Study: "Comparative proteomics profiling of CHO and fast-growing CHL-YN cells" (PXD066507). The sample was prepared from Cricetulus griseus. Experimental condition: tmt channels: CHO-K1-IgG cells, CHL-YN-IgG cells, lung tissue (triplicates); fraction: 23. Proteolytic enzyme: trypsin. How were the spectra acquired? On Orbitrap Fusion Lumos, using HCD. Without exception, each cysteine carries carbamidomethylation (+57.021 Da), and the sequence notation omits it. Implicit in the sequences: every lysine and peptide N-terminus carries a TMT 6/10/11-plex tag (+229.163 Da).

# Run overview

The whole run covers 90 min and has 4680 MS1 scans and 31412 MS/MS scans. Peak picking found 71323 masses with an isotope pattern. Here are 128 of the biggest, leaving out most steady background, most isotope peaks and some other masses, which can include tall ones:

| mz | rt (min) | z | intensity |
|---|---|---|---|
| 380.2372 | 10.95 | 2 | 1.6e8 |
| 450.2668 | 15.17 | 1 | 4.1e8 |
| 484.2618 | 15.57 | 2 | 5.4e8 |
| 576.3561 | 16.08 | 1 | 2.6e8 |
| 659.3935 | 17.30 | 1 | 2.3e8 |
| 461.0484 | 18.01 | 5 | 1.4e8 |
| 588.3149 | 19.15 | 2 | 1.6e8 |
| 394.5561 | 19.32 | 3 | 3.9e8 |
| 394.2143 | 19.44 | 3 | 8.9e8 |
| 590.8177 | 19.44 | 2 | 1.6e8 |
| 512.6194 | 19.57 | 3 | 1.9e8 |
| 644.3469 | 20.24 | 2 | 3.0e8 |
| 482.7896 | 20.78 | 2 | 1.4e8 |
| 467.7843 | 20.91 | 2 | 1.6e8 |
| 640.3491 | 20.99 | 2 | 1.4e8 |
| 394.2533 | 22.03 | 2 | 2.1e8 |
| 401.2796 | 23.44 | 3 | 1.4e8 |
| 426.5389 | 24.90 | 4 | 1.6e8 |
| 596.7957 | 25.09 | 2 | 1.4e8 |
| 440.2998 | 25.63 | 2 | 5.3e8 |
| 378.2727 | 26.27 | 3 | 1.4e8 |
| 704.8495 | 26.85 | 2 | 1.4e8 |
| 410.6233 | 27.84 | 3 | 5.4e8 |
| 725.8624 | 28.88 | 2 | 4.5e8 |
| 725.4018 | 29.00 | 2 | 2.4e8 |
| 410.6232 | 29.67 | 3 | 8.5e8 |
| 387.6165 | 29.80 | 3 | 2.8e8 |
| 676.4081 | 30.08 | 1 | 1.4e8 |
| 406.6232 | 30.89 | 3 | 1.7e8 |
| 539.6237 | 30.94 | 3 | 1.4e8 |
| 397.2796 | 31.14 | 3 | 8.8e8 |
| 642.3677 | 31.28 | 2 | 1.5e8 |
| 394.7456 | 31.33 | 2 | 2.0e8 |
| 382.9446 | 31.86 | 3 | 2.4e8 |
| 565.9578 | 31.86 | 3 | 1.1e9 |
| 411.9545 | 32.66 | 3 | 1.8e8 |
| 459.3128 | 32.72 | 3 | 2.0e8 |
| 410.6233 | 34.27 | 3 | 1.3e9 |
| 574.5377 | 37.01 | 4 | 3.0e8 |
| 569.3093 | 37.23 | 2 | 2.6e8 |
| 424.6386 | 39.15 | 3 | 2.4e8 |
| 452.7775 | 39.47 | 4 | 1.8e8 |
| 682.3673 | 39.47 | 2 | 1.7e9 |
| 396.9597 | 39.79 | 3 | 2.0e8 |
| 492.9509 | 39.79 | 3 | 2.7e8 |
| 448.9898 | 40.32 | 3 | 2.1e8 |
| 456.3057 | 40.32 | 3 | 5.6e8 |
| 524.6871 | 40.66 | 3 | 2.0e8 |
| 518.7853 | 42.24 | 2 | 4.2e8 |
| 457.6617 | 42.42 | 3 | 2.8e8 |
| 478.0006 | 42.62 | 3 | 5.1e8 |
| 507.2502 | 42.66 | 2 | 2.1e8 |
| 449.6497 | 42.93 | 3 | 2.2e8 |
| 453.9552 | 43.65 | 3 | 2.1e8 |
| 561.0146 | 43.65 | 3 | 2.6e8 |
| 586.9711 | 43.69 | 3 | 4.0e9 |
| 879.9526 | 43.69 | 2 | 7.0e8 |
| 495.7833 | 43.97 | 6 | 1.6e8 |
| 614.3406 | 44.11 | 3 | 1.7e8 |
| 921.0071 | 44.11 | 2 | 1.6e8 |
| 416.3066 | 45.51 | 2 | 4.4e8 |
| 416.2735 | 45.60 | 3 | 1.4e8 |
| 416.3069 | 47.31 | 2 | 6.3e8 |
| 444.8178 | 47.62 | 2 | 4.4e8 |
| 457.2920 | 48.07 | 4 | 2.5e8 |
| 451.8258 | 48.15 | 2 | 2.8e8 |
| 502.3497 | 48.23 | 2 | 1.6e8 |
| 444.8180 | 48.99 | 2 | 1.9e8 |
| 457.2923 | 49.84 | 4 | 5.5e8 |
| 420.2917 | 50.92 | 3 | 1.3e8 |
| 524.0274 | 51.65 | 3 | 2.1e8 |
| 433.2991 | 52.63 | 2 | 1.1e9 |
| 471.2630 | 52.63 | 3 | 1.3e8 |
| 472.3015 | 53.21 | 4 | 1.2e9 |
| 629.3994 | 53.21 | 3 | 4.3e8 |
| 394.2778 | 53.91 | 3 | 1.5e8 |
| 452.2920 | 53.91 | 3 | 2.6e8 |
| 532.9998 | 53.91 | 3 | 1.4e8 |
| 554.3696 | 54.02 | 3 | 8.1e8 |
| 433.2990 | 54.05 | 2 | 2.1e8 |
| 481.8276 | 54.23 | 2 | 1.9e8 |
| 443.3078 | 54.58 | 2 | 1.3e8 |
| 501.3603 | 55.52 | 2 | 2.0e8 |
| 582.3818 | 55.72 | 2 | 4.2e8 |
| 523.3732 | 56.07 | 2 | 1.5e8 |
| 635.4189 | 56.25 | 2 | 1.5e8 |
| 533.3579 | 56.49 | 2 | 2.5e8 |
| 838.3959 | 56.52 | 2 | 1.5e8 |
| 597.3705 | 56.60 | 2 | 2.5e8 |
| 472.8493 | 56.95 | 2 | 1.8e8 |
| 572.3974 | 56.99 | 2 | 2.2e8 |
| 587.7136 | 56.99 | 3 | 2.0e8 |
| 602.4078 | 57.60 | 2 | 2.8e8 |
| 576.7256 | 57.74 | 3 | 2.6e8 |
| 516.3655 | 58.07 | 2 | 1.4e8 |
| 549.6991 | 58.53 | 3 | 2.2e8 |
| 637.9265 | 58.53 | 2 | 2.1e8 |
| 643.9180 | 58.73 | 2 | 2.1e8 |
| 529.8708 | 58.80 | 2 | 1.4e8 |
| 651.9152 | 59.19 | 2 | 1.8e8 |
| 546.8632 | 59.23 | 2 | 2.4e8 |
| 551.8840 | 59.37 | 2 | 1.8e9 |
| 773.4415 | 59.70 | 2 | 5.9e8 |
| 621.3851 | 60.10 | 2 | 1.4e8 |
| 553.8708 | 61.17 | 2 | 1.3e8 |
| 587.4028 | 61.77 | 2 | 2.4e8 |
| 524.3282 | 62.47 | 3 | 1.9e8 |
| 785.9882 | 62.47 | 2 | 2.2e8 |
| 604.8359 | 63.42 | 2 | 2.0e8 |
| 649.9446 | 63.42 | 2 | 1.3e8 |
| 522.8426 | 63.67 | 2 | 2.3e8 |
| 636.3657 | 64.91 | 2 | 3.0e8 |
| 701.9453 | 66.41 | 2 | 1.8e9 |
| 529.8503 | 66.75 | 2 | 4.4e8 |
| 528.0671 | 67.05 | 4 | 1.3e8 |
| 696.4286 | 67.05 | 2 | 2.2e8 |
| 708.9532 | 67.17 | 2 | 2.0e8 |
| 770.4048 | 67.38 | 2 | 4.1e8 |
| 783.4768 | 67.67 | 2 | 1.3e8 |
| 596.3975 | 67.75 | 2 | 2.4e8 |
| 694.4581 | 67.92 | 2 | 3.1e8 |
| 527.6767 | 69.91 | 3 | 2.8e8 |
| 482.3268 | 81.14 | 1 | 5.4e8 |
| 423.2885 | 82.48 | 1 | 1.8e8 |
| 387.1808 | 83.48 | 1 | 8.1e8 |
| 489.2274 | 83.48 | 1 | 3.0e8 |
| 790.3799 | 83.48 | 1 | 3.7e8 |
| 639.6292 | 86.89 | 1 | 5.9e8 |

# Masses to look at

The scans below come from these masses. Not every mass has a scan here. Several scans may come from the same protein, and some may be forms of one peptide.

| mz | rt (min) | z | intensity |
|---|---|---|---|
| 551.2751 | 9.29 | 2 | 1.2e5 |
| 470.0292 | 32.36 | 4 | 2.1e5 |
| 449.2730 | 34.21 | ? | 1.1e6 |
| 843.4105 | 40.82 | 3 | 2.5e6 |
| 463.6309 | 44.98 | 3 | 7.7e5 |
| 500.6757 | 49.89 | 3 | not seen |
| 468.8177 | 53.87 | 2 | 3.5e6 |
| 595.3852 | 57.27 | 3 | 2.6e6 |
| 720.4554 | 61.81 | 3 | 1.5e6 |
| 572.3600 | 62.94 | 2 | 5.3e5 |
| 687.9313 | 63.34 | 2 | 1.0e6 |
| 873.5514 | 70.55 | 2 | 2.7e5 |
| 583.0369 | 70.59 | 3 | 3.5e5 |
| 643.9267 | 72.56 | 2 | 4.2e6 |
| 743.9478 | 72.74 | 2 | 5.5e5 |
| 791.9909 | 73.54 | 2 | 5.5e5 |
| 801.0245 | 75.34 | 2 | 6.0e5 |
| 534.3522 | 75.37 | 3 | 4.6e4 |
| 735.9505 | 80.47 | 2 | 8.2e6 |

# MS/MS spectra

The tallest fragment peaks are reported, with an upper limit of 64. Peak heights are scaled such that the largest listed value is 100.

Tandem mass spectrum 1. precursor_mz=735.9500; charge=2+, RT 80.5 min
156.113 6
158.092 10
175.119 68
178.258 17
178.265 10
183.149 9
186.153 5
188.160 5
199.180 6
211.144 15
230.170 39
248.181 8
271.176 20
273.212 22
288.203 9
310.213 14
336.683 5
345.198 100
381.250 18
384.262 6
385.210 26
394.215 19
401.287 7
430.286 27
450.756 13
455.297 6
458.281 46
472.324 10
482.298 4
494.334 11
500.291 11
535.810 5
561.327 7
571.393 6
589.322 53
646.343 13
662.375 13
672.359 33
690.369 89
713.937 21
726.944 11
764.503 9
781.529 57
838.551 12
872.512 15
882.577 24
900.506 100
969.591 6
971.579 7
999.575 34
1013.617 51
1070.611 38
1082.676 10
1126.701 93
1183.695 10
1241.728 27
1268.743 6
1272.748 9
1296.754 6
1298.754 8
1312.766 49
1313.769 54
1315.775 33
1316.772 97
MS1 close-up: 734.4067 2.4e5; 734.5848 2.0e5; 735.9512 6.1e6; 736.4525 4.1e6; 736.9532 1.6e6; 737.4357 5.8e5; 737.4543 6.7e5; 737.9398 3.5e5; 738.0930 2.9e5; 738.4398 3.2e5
Peak labels: {"158.092": "y1-NH3", "175.119": "y1", "183.149": "internal PL-CO", "211.144": "internal PL", "230.170": "whole tag", "271.176": "y2-NH3", "288.203": "y2", "310.213": "internal PLV", "345.198": "b1", "381.250": "internal PLVA", "384.262": "y3-NH3", "401.287": "y3", "430.286": "a2", "455.297": "y4-NH3", "458.281": "b2", "472.324": "y4", "494.334": "internal PLVAL", "561.327": "a3", "571.393": "y5", "589.322": "b3", "662.375": "a4", "672.359": "b4-H2O", "690.369": "b4", "726.944": "p-H2O++", "764.503": "y7-NH3", "781.529": "y7", "872.512": "a6", "882.577": "y8", "900.506": "b6", "971.579": "a7", "999.575": "b7", "1013.617": "y9", "1070.611": "b8", "1126.701": "y10", "1183.695": "b9"}
Possible identities: {"DIMTPLVALLR": "very strong"}
Source protein: HEAT repeat-containing protein 3 (Heatr3, A0A8C2N3W2)

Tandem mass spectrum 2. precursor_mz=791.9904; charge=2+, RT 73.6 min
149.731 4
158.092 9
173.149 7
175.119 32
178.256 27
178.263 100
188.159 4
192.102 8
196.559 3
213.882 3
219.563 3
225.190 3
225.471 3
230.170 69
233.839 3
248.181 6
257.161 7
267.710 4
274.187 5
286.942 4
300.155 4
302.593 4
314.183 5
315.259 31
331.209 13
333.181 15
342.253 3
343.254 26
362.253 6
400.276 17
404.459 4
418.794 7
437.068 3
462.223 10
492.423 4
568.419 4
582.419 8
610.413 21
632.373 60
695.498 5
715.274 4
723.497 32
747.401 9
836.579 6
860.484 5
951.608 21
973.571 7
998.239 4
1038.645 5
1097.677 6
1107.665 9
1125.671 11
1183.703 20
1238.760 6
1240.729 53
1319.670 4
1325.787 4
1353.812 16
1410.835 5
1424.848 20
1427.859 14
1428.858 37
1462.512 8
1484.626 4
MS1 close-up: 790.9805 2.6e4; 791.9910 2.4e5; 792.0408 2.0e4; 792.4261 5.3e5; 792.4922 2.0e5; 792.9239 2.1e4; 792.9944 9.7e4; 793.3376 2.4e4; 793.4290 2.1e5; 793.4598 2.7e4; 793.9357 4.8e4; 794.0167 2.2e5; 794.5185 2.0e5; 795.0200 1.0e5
Peak labels: {"158.092": "y1-NH3", "175.119": "y1", "230.170": "whole tag", "257.161": "y2-NH3", "274.187": "y2", "315.259": "a1", "343.254": "b1", "400.276": "b2", "582.419": "a4", "610.413": "b4", "632.373": "y6", "695.498": "a5", "723.497": "b5", "747.401": "y7", "836.579": "b6", "860.484": "y8", "951.608": "b7", "973.571": "y9", "1038.645": "b8", "1097.677": "a9", "1107.665": "b9-H2O", "1125.671": "b9", "1183.703": "y11", "1238.760": "b10", "1240.729": "y12"}
Possible identities: {"LGPLLLDSSLAVR": "very strong"}
Source protein: HEAT repeat-containing protein 3 (Heatr3, A0A8C2N3W2)

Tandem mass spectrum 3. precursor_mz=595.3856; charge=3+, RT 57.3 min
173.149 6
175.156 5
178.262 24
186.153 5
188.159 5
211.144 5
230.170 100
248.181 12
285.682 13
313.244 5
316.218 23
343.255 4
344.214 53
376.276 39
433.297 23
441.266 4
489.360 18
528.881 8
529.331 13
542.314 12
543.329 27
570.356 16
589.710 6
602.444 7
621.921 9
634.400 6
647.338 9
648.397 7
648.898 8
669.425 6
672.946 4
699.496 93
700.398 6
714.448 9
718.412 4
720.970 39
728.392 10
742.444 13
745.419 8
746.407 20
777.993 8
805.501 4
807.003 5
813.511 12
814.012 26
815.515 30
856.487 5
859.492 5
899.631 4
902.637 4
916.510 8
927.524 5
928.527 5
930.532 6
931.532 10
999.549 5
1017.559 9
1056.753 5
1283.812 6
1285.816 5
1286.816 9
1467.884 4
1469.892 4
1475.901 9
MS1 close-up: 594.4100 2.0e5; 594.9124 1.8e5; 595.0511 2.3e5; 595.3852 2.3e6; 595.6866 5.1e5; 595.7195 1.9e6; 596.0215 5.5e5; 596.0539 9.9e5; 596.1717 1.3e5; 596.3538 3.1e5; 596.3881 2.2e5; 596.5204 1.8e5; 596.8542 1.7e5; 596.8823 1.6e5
Peak labels: {"211.144": "internal PL", "230.170": "whole tag", "316.218": "a1", "344.214": "b1", "376.276": "y1", "441.266": "b2", "489.360": "y2", "528.881": "y5++", "542.314": "b3", "543.329": "b5++", "589.710": "p-NH3+++", "602.444": "y3", "621.921": "y6++", "648.397": "b7++", "648.898": "b7++ M+1", "699.496": "y4", "700.398": "a4", "720.970": "y8++", "728.392": "b4", "742.444": "internal PTWK", "1056.753": "y5"}
Possible identities: {"NPTWKPLIK": "very strong"}
Source protein: HEAT repeat-containing protein 3 (Heatr3, A0A8C2N3W2)

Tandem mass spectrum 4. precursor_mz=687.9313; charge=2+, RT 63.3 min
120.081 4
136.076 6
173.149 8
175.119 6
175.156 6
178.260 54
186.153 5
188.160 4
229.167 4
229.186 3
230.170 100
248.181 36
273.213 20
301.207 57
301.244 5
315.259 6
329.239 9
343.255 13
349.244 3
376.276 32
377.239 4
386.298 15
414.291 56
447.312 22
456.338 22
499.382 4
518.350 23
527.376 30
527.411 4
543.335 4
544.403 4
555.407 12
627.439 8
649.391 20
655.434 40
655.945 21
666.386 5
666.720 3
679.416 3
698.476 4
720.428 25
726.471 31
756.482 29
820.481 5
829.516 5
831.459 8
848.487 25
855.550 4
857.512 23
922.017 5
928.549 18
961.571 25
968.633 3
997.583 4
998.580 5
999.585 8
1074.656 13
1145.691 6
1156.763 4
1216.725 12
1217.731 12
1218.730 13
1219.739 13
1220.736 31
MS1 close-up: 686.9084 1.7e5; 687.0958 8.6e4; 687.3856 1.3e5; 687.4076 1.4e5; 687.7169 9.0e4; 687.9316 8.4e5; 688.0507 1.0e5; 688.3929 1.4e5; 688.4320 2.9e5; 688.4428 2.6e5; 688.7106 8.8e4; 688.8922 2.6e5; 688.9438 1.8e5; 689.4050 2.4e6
Peak labels: {"230.170": "whole tag", "273.213": "a1", "301.207": "b1", "376.276": "y1", "386.298": "a2", "414.291": "b2", "447.312": "y2", "499.382": "a3", "518.350": "y3", "527.376": "b3", "627.439": "a4", "649.391": "y4", "655.434": "b4", "679.416": "p-NH3++", "698.476": "a5", "720.428": "y5", "726.471": "b5", "829.516": "a6", "831.459": "y6-NH3", "848.487": "y6", "857.512": "b6", "928.549": "b7", "961.571": "y7", "999.585": "b8", "1074.656": "y8"}
Possible identities: {"ALLQAMAAK": "very strong"}
Source protein: HEAT repeat-containing protein 3 (Heatr3, A0A8C2N3W2)

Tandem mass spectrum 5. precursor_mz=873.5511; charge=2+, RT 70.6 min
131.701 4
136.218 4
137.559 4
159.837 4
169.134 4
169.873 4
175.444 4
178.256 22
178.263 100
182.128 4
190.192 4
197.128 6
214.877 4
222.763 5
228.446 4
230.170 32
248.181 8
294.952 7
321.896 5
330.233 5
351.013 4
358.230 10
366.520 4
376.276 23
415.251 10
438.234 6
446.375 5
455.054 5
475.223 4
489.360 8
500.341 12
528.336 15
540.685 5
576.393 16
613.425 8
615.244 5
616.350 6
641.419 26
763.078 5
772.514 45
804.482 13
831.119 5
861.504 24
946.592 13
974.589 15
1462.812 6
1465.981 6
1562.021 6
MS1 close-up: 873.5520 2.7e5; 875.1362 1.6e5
Peak labels: {"169.134": "internal PV-CO", "197.128": "internal PV", "230.170": "whole tag", "330.233": "a1", "358.230": "b1", "376.276": "y1", "415.251": "b2", "489.360": "y2", "500.341": "a3", "528.336": "b3", "576.393": "y3", "613.425": "a4", "641.419": "b4", "772.514": "y5", "804.482": "b5", "861.504": "b6", "946.592": "a7", "974.589": "b7"}
Possible identities: {"QGLLYGIPVSLK": "very strong"}
Source protein: Fatty-acid amide hydrolase 1 (Faah, G3GYM8)

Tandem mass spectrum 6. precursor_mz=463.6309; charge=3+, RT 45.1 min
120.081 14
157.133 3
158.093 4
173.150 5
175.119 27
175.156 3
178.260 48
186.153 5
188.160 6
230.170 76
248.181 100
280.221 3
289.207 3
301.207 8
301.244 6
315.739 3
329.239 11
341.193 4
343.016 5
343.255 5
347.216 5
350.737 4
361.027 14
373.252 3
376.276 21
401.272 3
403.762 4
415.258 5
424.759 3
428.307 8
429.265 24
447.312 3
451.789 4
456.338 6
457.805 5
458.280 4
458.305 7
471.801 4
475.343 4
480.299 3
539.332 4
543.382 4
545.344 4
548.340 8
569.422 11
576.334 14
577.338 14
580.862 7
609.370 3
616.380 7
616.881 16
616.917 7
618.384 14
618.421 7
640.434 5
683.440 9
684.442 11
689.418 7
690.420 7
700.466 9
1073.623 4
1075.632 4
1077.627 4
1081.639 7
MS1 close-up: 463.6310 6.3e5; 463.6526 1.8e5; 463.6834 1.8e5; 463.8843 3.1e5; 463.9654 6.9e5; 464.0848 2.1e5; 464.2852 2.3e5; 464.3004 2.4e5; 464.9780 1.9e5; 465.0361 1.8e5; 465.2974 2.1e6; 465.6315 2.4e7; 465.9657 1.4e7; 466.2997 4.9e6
Peak labels: {"120.081": "F immonium", "158.093": "y1-NH3", "175.119": "y1", "230.170": "whole tag", "301.207": "b1", "350.737": "y4++", "401.272": "a2", "429.265": "b2", "548.340": "a3", "576.334": "b3", "683.440": "y4-NH3", "689.418": "b4", "700.466": "y4"}
Possible identities: {"AQFLPAKR": "strong"}
Source protein: THUMP domain-containing protein 1 (H671_3g9171, A0A061IDD6)

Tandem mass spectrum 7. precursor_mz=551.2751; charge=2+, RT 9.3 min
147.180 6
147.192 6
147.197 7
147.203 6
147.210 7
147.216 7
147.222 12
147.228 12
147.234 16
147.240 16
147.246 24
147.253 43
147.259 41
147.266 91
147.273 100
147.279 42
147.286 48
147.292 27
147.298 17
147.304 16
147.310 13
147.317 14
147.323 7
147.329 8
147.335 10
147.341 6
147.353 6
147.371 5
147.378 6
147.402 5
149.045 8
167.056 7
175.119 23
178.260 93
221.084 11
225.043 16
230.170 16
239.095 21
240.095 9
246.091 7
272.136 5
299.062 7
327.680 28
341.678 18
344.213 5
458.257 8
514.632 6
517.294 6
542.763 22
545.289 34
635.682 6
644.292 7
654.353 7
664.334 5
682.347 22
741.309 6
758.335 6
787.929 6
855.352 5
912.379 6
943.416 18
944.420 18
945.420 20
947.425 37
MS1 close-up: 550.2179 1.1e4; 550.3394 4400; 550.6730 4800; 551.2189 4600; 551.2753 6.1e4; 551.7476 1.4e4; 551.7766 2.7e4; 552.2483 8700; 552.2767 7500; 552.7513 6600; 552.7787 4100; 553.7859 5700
Peak labels: {"175.119": "y1", "230.170": "whole tag", "272.136": "y2-NH3", "341.678": "b4++", "344.213": "b1", "458.257": "b2", "517.294": "a3", "542.763": "p-NH3++", "545.289": "b3", "644.292": "y5", "654.353": "a4", "664.334": "b4-H2O", "682.347": "b4", "741.309": "y6-NH3", "758.335": "y6"}
Possible identities: {"NNSHMNR": "strong"}
Source protein: THUMP domain-containing protein 1 (H671_3g9171, A0A061IDD6)

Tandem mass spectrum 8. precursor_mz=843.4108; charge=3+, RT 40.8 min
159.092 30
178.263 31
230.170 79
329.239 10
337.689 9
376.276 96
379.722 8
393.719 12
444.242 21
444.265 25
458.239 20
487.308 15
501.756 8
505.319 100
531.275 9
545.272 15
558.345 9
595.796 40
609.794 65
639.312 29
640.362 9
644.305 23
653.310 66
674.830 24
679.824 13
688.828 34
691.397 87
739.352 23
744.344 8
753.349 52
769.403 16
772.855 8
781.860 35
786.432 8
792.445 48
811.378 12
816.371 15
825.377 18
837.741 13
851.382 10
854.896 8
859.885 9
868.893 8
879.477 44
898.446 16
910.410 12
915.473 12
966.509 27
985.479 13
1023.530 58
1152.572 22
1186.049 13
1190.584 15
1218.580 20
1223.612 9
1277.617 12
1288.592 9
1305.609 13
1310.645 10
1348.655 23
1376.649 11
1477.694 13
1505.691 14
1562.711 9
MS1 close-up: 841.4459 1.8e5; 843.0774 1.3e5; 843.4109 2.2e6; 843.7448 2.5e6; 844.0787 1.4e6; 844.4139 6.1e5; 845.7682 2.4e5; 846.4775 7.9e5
Peak labels: {"159.092": "W immonium", "230.170": "whole tag", "329.239": "b1", "337.689": "y3-NH3++", "376.276": "y1", "393.719": "b5++", "444.265": "b2", "458.239": "b6++", "487.308": "y2-H2O", "501.756": "b7++", "505.319": "y2", "545.272": "b8++", "609.794": "b9++", "640.362": "b4-NH3", "644.305": "b10-H2O++", "653.310": "b10++", "679.824": "b11-H2O++", "688.828": "b11++", "691.397": "y3", "744.344": "b12-H2O++", "753.349": "b12++", "769.403": "b5-NH3", "772.855": "b13-H2O++", "781.860": "b13++", "786.432": "b5", "792.445": "y4", "816.371": "b14-H2O++", "825.377": "b14++", "837.741": "p-NH3+++", "859.885": "b15-H2O++", "868.893": "b15++", "879.477": "y5", "898.446": "b6-NH3", "910.410": "b16-H2O++", "915.473": "b6", "966.509": "y6", "985.479": "b7-NH3", "1023.530": "y7", "1152.572": "y8", "1190.584": "a9", "1218.580": "b9", "1223.612": "y9", "1277.617": "a10", "1288.592": "b10-NH3", "1305.609": "b10", "1310.645": "y10", "1348.655": "a11", "1376.649": "b11", "1477.694": "a12", "1505.691": "b12", "1562.711": "b13"}
Possible identities: {"VDRGEESSESAEGSSTWEK": "very strong"}
Source protein: SWI/SNF-related matrix-associated actin-dependent regulator of chromatin subfamily A containing DEAD/H box 1 (Smarcad1, A0A8C2MA01)

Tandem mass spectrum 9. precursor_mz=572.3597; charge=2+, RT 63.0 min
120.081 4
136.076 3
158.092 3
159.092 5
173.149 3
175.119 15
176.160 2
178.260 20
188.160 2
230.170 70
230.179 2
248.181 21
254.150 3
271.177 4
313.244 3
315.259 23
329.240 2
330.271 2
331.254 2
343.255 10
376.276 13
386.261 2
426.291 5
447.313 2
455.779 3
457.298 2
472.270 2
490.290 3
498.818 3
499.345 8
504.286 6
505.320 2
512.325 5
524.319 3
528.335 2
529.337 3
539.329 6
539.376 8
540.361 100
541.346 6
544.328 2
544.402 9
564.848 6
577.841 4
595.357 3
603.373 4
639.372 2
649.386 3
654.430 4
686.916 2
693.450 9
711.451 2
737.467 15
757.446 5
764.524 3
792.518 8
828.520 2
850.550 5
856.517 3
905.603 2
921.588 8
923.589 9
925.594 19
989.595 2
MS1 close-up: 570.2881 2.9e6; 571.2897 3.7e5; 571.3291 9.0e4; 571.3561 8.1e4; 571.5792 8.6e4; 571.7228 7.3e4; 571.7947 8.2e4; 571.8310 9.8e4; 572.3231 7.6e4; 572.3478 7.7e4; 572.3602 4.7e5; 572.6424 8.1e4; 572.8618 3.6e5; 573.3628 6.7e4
Peak labels: {"158.092": "y1-NH3", "175.119": "y1", "230.170": "whole tag", "271.177": "y5++", "315.259": "a1", "343.255": "b1", "426.291": "b2-CH4SO", "490.290": "b2", "524.319": "y5-NH3", "539.376": "b3-CH4SO", "540.361": "p-CH4SO++", "541.346": "y5", "603.373": "b3", "654.430": "y6", "693.450": "b5-CH4SO", "737.467": "y7-CH4SO", "757.446": "b5", "792.518": "b6-CH4SO", "828.520": "a6", "856.517": "b6", "905.603": "b7-CH4SO"}
Possible identities: {"IM[+15.9949]LPGVLR": "very strong"}
Source protein: H/ACA ribonucleoprotein complex subunit DKC1 (H671_xg20198, A0A061HVP3)

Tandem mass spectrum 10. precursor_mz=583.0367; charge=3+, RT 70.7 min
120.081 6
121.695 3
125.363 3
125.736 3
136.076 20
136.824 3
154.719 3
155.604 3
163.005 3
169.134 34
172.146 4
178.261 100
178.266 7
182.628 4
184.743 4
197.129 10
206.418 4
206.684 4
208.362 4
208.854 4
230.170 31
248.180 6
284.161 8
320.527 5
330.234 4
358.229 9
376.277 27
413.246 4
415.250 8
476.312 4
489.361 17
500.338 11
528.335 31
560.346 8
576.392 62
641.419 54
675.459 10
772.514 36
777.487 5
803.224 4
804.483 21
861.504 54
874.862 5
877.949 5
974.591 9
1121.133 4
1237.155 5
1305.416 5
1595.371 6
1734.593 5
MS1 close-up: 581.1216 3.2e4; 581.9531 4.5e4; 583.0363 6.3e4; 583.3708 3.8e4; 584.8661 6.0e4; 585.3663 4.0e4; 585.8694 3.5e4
Peak labels: {"136.076": "Y immonium", "169.134": "internal PV-CO", "197.129": "internal PV", "230.170": "whole tag", "284.161": "internal PVS", "330.234": "a1", "358.229": "b1", "376.277": "y1", "415.250": "b2", "489.361": "y2", "500.338": "a3", "528.335": "b3", "576.392": "y3", "641.419": "b4", "675.459": "y4", "772.514": "y5", "804.483": "b5", "861.504": "b6", "974.591": "b7"}
Possible identities: {"QGLLYGIPVSLK at M+1": "very strong"}
Source protein: Fatty-acid amide hydrolase 1 (Faah, G3GYM8)

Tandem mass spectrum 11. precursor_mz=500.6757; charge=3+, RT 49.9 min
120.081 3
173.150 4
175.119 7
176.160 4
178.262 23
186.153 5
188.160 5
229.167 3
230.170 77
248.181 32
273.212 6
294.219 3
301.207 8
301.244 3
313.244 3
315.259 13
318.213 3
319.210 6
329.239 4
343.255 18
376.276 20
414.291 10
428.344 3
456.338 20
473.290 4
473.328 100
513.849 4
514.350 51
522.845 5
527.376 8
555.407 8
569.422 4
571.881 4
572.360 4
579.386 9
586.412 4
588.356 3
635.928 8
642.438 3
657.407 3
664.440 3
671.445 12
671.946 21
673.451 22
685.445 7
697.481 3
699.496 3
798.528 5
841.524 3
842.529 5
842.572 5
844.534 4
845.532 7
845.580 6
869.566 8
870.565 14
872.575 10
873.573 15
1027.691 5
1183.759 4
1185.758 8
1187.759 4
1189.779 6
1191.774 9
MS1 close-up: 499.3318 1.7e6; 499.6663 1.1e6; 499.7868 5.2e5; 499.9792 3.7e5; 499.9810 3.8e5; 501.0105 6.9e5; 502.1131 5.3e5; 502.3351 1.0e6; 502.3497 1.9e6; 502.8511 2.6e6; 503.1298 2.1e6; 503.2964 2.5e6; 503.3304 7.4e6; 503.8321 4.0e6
Peak labels: {"230.170": "whole tag", "315.259": "a1", "343.255": "b1", "376.276": "y1", "428.344": "a2", "456.338": "b2", "473.328": "y2", "514.350": "b5++", "522.845": "y5++", "555.407": "b3", "572.360": "internal VKD", "579.386": "y6++", "588.356": "y3", "685.445": "internal LVKD", "1027.691": "b5"}
Possible identities: {"LLVKDPK": "very strong"}
Source protein: Death-associated protein kinase 1 (Dapk1, A0A9J7GX76)

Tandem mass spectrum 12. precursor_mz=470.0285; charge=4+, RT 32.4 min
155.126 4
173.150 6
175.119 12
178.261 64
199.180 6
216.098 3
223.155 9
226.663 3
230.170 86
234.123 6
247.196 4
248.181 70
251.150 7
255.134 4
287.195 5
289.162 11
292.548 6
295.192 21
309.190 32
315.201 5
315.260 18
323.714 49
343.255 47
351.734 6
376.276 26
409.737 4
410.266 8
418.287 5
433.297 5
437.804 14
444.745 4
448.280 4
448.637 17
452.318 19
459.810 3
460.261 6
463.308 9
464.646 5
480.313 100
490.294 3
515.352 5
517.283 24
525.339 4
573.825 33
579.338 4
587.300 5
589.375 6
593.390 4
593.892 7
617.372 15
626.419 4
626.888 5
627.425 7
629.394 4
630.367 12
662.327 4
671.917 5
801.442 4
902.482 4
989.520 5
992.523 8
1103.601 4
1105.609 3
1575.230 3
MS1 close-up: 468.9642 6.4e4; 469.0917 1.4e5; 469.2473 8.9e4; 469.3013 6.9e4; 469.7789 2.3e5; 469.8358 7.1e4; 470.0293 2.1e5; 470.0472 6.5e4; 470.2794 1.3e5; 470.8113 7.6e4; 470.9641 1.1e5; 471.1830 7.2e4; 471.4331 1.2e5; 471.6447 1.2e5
Peak labels: {"216.098": "internal NT", "223.155": "internal HL-CO", "230.170": "whole tag", "251.150": "internal HL", "309.190": "b3++", "315.201": "y3-NH3++", "315.260": "a1", "323.714": "y3++", "343.255": "b1", "376.276": "y1", "409.737": "y5++", "452.318": "a2", "460.261": "y6++", "480.313": "b2", "515.352": "y2-NH3", "517.283": "y7++", "573.825": "y8++", "589.375": "a3", "617.372": "b3", "629.394": "y3-NH3", "630.367": "y9++", "801.442": "y5-NH3", "902.482": "y6-NH3"}
Possible identities: {"IHHLLNTGDNRK at M+1": "very strong"}
Source protein: Small ribosomal subunit protein mS39 (Ptcd3, A0A8C2LV87)

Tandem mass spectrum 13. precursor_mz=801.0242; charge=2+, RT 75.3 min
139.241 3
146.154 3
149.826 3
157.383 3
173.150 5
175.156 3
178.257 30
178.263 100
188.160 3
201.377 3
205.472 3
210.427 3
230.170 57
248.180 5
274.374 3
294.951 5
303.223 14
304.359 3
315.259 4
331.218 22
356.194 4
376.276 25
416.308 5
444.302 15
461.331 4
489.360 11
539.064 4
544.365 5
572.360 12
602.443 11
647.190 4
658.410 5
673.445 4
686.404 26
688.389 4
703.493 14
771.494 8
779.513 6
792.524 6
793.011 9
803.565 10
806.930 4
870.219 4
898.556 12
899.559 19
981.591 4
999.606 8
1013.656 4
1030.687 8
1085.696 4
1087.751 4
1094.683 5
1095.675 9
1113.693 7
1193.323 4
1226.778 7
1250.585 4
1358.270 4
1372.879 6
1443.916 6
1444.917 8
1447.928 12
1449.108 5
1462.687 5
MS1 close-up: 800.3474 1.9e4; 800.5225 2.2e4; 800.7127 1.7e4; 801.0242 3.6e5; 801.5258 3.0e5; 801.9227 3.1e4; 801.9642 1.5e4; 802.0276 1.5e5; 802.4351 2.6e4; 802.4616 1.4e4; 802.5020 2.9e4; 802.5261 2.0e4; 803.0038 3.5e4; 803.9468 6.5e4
Peak labels: {"230.170": "whole tag", "303.223": "a1", "331.218": "b1", "356.194": "internal LQN", "376.276": "y1", "416.308": "a2", "444.302": "b2", "489.360": "y2", "544.365": "a3", "572.360": "b3", "602.443": "y3", "658.410": "a4", "686.404": "b4", "703.493": "y4", "898.556": "b6", "981.591": "b7-H2O", "999.606": "b7", "1094.683": "b8-H2O"}
Possible identities: {"TLQNIVTLLK": "very strong"}
Source protein: Conserved oligomeric Golgi complex subunit 7 (Cog7, A0A8C2N0L6)

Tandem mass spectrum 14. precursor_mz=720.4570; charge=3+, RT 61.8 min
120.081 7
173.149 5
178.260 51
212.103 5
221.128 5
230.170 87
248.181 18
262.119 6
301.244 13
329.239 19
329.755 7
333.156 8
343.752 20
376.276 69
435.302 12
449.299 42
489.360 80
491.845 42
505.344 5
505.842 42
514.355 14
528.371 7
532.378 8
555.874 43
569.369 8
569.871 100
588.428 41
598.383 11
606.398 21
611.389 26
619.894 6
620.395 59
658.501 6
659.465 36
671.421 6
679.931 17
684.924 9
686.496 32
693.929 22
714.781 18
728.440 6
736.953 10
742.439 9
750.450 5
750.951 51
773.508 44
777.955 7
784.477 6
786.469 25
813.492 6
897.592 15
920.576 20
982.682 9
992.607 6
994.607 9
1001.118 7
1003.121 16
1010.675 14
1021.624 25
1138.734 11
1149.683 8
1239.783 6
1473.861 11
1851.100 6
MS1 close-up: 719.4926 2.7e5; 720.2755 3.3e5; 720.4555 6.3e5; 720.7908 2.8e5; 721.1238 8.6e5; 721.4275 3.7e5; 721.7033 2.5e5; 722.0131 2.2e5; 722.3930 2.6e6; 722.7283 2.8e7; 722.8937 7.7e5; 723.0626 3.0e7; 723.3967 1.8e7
Peak labels: {"120.081": "F immonium", "212.103": "internal PN", "230.170": "whole tag", "262.119": "internal FN", "301.244": "a1", "329.239": "b1", "333.156": "internal FNA", "343.752": "b2++", "376.276": "y1", "449.299": "b4++", "489.360": "y2", "505.842": "b5++", "569.871": "b6++", "588.428": "y3", "611.389": "b7-H2O++", "620.395": "b7++", "658.501": "a2", "659.465": "y4", "684.924": "b8-H2O++", "686.496": "b2", "693.929": "b8++", "714.781": "p-NH3+++", "742.439": "b9-NH3++", "750.951": "b9++", "773.508": "y5", "777.955": "b10-NH3++", "786.469": "b10++", "897.592": "b4", "920.576": "y6", "982.682": "a5", "1010.675": "b5", "1021.624": "y7", "1138.734": "b6", "1149.683": "y8", "1239.783": "b7", "1473.861": "y11"}
Possible identities: {"VKPNLQTFNAVLK": "very strong"}
Source protein: Small ribosomal subunit protein mS39 (Ptcd3, A0A8C2LV87)

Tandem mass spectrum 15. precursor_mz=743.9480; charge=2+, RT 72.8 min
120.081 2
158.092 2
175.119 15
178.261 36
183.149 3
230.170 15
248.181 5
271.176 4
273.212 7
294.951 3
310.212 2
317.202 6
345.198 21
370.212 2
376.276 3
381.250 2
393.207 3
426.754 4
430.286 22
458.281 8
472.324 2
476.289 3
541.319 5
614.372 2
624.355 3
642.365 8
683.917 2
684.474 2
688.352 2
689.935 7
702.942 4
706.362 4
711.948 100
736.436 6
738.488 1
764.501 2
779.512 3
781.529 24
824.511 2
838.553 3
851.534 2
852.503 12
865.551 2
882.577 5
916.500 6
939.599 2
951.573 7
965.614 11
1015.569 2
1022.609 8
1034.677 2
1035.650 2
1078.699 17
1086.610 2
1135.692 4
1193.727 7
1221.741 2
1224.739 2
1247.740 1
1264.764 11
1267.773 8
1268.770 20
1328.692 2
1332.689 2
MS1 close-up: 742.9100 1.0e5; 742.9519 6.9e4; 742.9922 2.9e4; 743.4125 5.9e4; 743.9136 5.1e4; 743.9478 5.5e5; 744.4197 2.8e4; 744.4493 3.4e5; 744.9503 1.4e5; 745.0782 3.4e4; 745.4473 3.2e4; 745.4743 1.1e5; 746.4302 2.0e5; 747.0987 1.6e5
Compared with scan 1, the neutral mass is about 16.00 Da heavier. The peaks in common include that scan's b1, b2, y1, y4, y7 and y8. Moved by the same mass: scan 1's b4 to 706.362, b6 to 916.500, b7 to 1015.569, b8 to 1086.610.
Peak labels: {"158.092": "y1-NH3", "175.119": "y1", "230.170": "whole tag", "271.176": "y2-NH3", "310.212": "internal PLV", "317.202": "a1", "345.198": "b1", "381.250": "internal PLVA", "430.286": "a2", "458.281": "b2", "472.324": "y4", "541.319": "b3-CH4SO", "642.365": "b4-CH4SO", "684.474": "y6", "688.352": "b4-H2O", "706.362": "b4", "711.948": "p-CH4SO++", "764.501": "y7-NH3", "781.529": "y7", "852.503": "b6-CH4SO", "865.551": "y8-NH3", "882.577": "y8", "916.500": "b6", "951.573": "b7-CH4SO", "965.614": "y9-CH4SO", "1015.569": "b7", "1022.609": "b8-CH4SO", "1078.699": "y10-CH4SO", "1086.610": "b8", "1135.692": "b9-CH4SO"}
Possible identities: {"DIM[+15.9949]TPLVALLR": "very strong"}
Source protein: HEAT repeat-containing protein 3 (Heatr3, A0A8C2N3W2)

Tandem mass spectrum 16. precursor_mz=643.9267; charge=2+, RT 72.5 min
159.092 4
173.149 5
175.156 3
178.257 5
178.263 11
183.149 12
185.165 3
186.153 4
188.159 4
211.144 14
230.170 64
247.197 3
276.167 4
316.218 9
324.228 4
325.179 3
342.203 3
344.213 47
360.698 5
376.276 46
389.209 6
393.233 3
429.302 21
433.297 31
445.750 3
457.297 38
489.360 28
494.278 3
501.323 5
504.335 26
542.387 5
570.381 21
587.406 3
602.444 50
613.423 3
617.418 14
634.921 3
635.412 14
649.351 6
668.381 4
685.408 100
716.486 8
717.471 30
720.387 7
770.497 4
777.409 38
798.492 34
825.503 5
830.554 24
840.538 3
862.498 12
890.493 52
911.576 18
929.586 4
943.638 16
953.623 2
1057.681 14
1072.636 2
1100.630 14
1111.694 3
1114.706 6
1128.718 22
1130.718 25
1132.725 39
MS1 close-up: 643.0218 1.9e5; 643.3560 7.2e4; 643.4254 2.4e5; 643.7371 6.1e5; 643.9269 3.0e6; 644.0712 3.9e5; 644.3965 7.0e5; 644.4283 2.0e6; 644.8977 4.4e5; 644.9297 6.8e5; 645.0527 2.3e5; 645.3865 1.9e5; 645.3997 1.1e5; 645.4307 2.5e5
Peak labels: {"230.170": "whole tag", "316.218": "a1", "342.203": "internal ILD", "344.213": "b1", "376.276": "y1", "429.302": "a2", "457.297": "b2", "489.360": "y2", "542.387": "a3", "570.381": "b3", "602.444": "y3", "634.921": "p-H2O++", "635.412": "p-NH3++", "668.381": "b4-NH3", "685.408": "b4", "717.471": "y4", "770.497": "a5", "798.492": "b5", "830.554": "y5", "911.576": "b6", "943.638": "y6"}
Possible identities: {"NILDLLK": "moderate", "NLLDILK": "very weak"}
Mass alone cannot separate the I and L versions.
Source protein: Small ribosomal subunit protein mS39 (Ptcd3, A0A8C2LV87)
Probable co-eluting peptide: YQQAGLPLIVLAGK (3+, m/z 643.74): y2 433.297, y3 504.335, y4 617.418, b3 649.351, y5 716.486, b4 720.387, b5 777.409, b6 890.493, b8 1100.630

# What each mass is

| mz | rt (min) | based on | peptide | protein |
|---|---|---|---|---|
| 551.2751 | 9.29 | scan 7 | NNSHMNR | THUMP domain-containing protein 1 (A0A061IDD6) |
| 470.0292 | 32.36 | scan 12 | IHHLLNTGDNRK at M+1 | Ptcd3 |
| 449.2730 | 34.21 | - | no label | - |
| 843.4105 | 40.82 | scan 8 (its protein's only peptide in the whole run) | VDRGEESSESAEGSSTWEK | Smarcad1 (rests on one peptide) |
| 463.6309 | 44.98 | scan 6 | AQFLPAKR | THUMP domain-containing protein 1 (A0A061IDD6) |
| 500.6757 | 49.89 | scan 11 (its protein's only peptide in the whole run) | LLVKDPK | Dapk1 (rests on one peptide) |
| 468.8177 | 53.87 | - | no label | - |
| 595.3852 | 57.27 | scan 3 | NPTWKPLIK | Heatr3 |
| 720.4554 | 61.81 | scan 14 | VKPNLQTFNAVLK | Ptcd3 |
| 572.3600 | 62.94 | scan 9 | IM[+15.9949]LPGVLR | H/ACA ribonucleoprotein complex subunit DKC1 (A0A061HVP3) |
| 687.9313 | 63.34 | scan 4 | ALLQAMAAK | Heatr3 |
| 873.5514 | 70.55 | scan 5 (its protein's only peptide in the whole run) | QGLLYGIPVSLK | Faah (rests on one peptide) |
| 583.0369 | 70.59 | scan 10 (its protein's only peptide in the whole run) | QGLLYGIPVSLK at M+1 | Faah (rests on one peptide) |
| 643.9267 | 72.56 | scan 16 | NILDLLK (I or L uncertain) | Ptcd3 |
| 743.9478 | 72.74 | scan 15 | DIM[+15.9949]TPLVALLR | Heatr3 |
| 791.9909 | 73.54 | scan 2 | LGPLLLDSSLAVR | Heatr3 |
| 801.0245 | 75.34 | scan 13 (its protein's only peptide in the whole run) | TLQNIVTLLK | Cog7 (rests on one peptide) |
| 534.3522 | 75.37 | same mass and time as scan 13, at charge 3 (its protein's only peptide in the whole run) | TLQNIVTLLK | Cog7 (rests on one peptide) |
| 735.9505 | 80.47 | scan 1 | DIMTPLVALLR | Heatr3 |

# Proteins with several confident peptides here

- Scans 1, 2, 3, 4 and 15: 4 peptides of HEAT repeat-containing protein 3 (Heatr3, A0A8C2N3W2). These scans cover residues 84-96, 122-132, 449-457 and 521-529 of its 680 residues.
- Scans 6 and 7: 2 peptides of THUMP domain-containing protein 1 (H671_3g9171, A0A061IDD6). These scans cover residues 20-27 and 204-210 of its 430 residues.
- Scans 12, 14 and 16: 3 peptides of Small ribosomal subunit protein mS39 (Ptcd3, A0A8C2LV87). These scans cover residues 313-319, 326-338 and 433-444 of its 688 residues.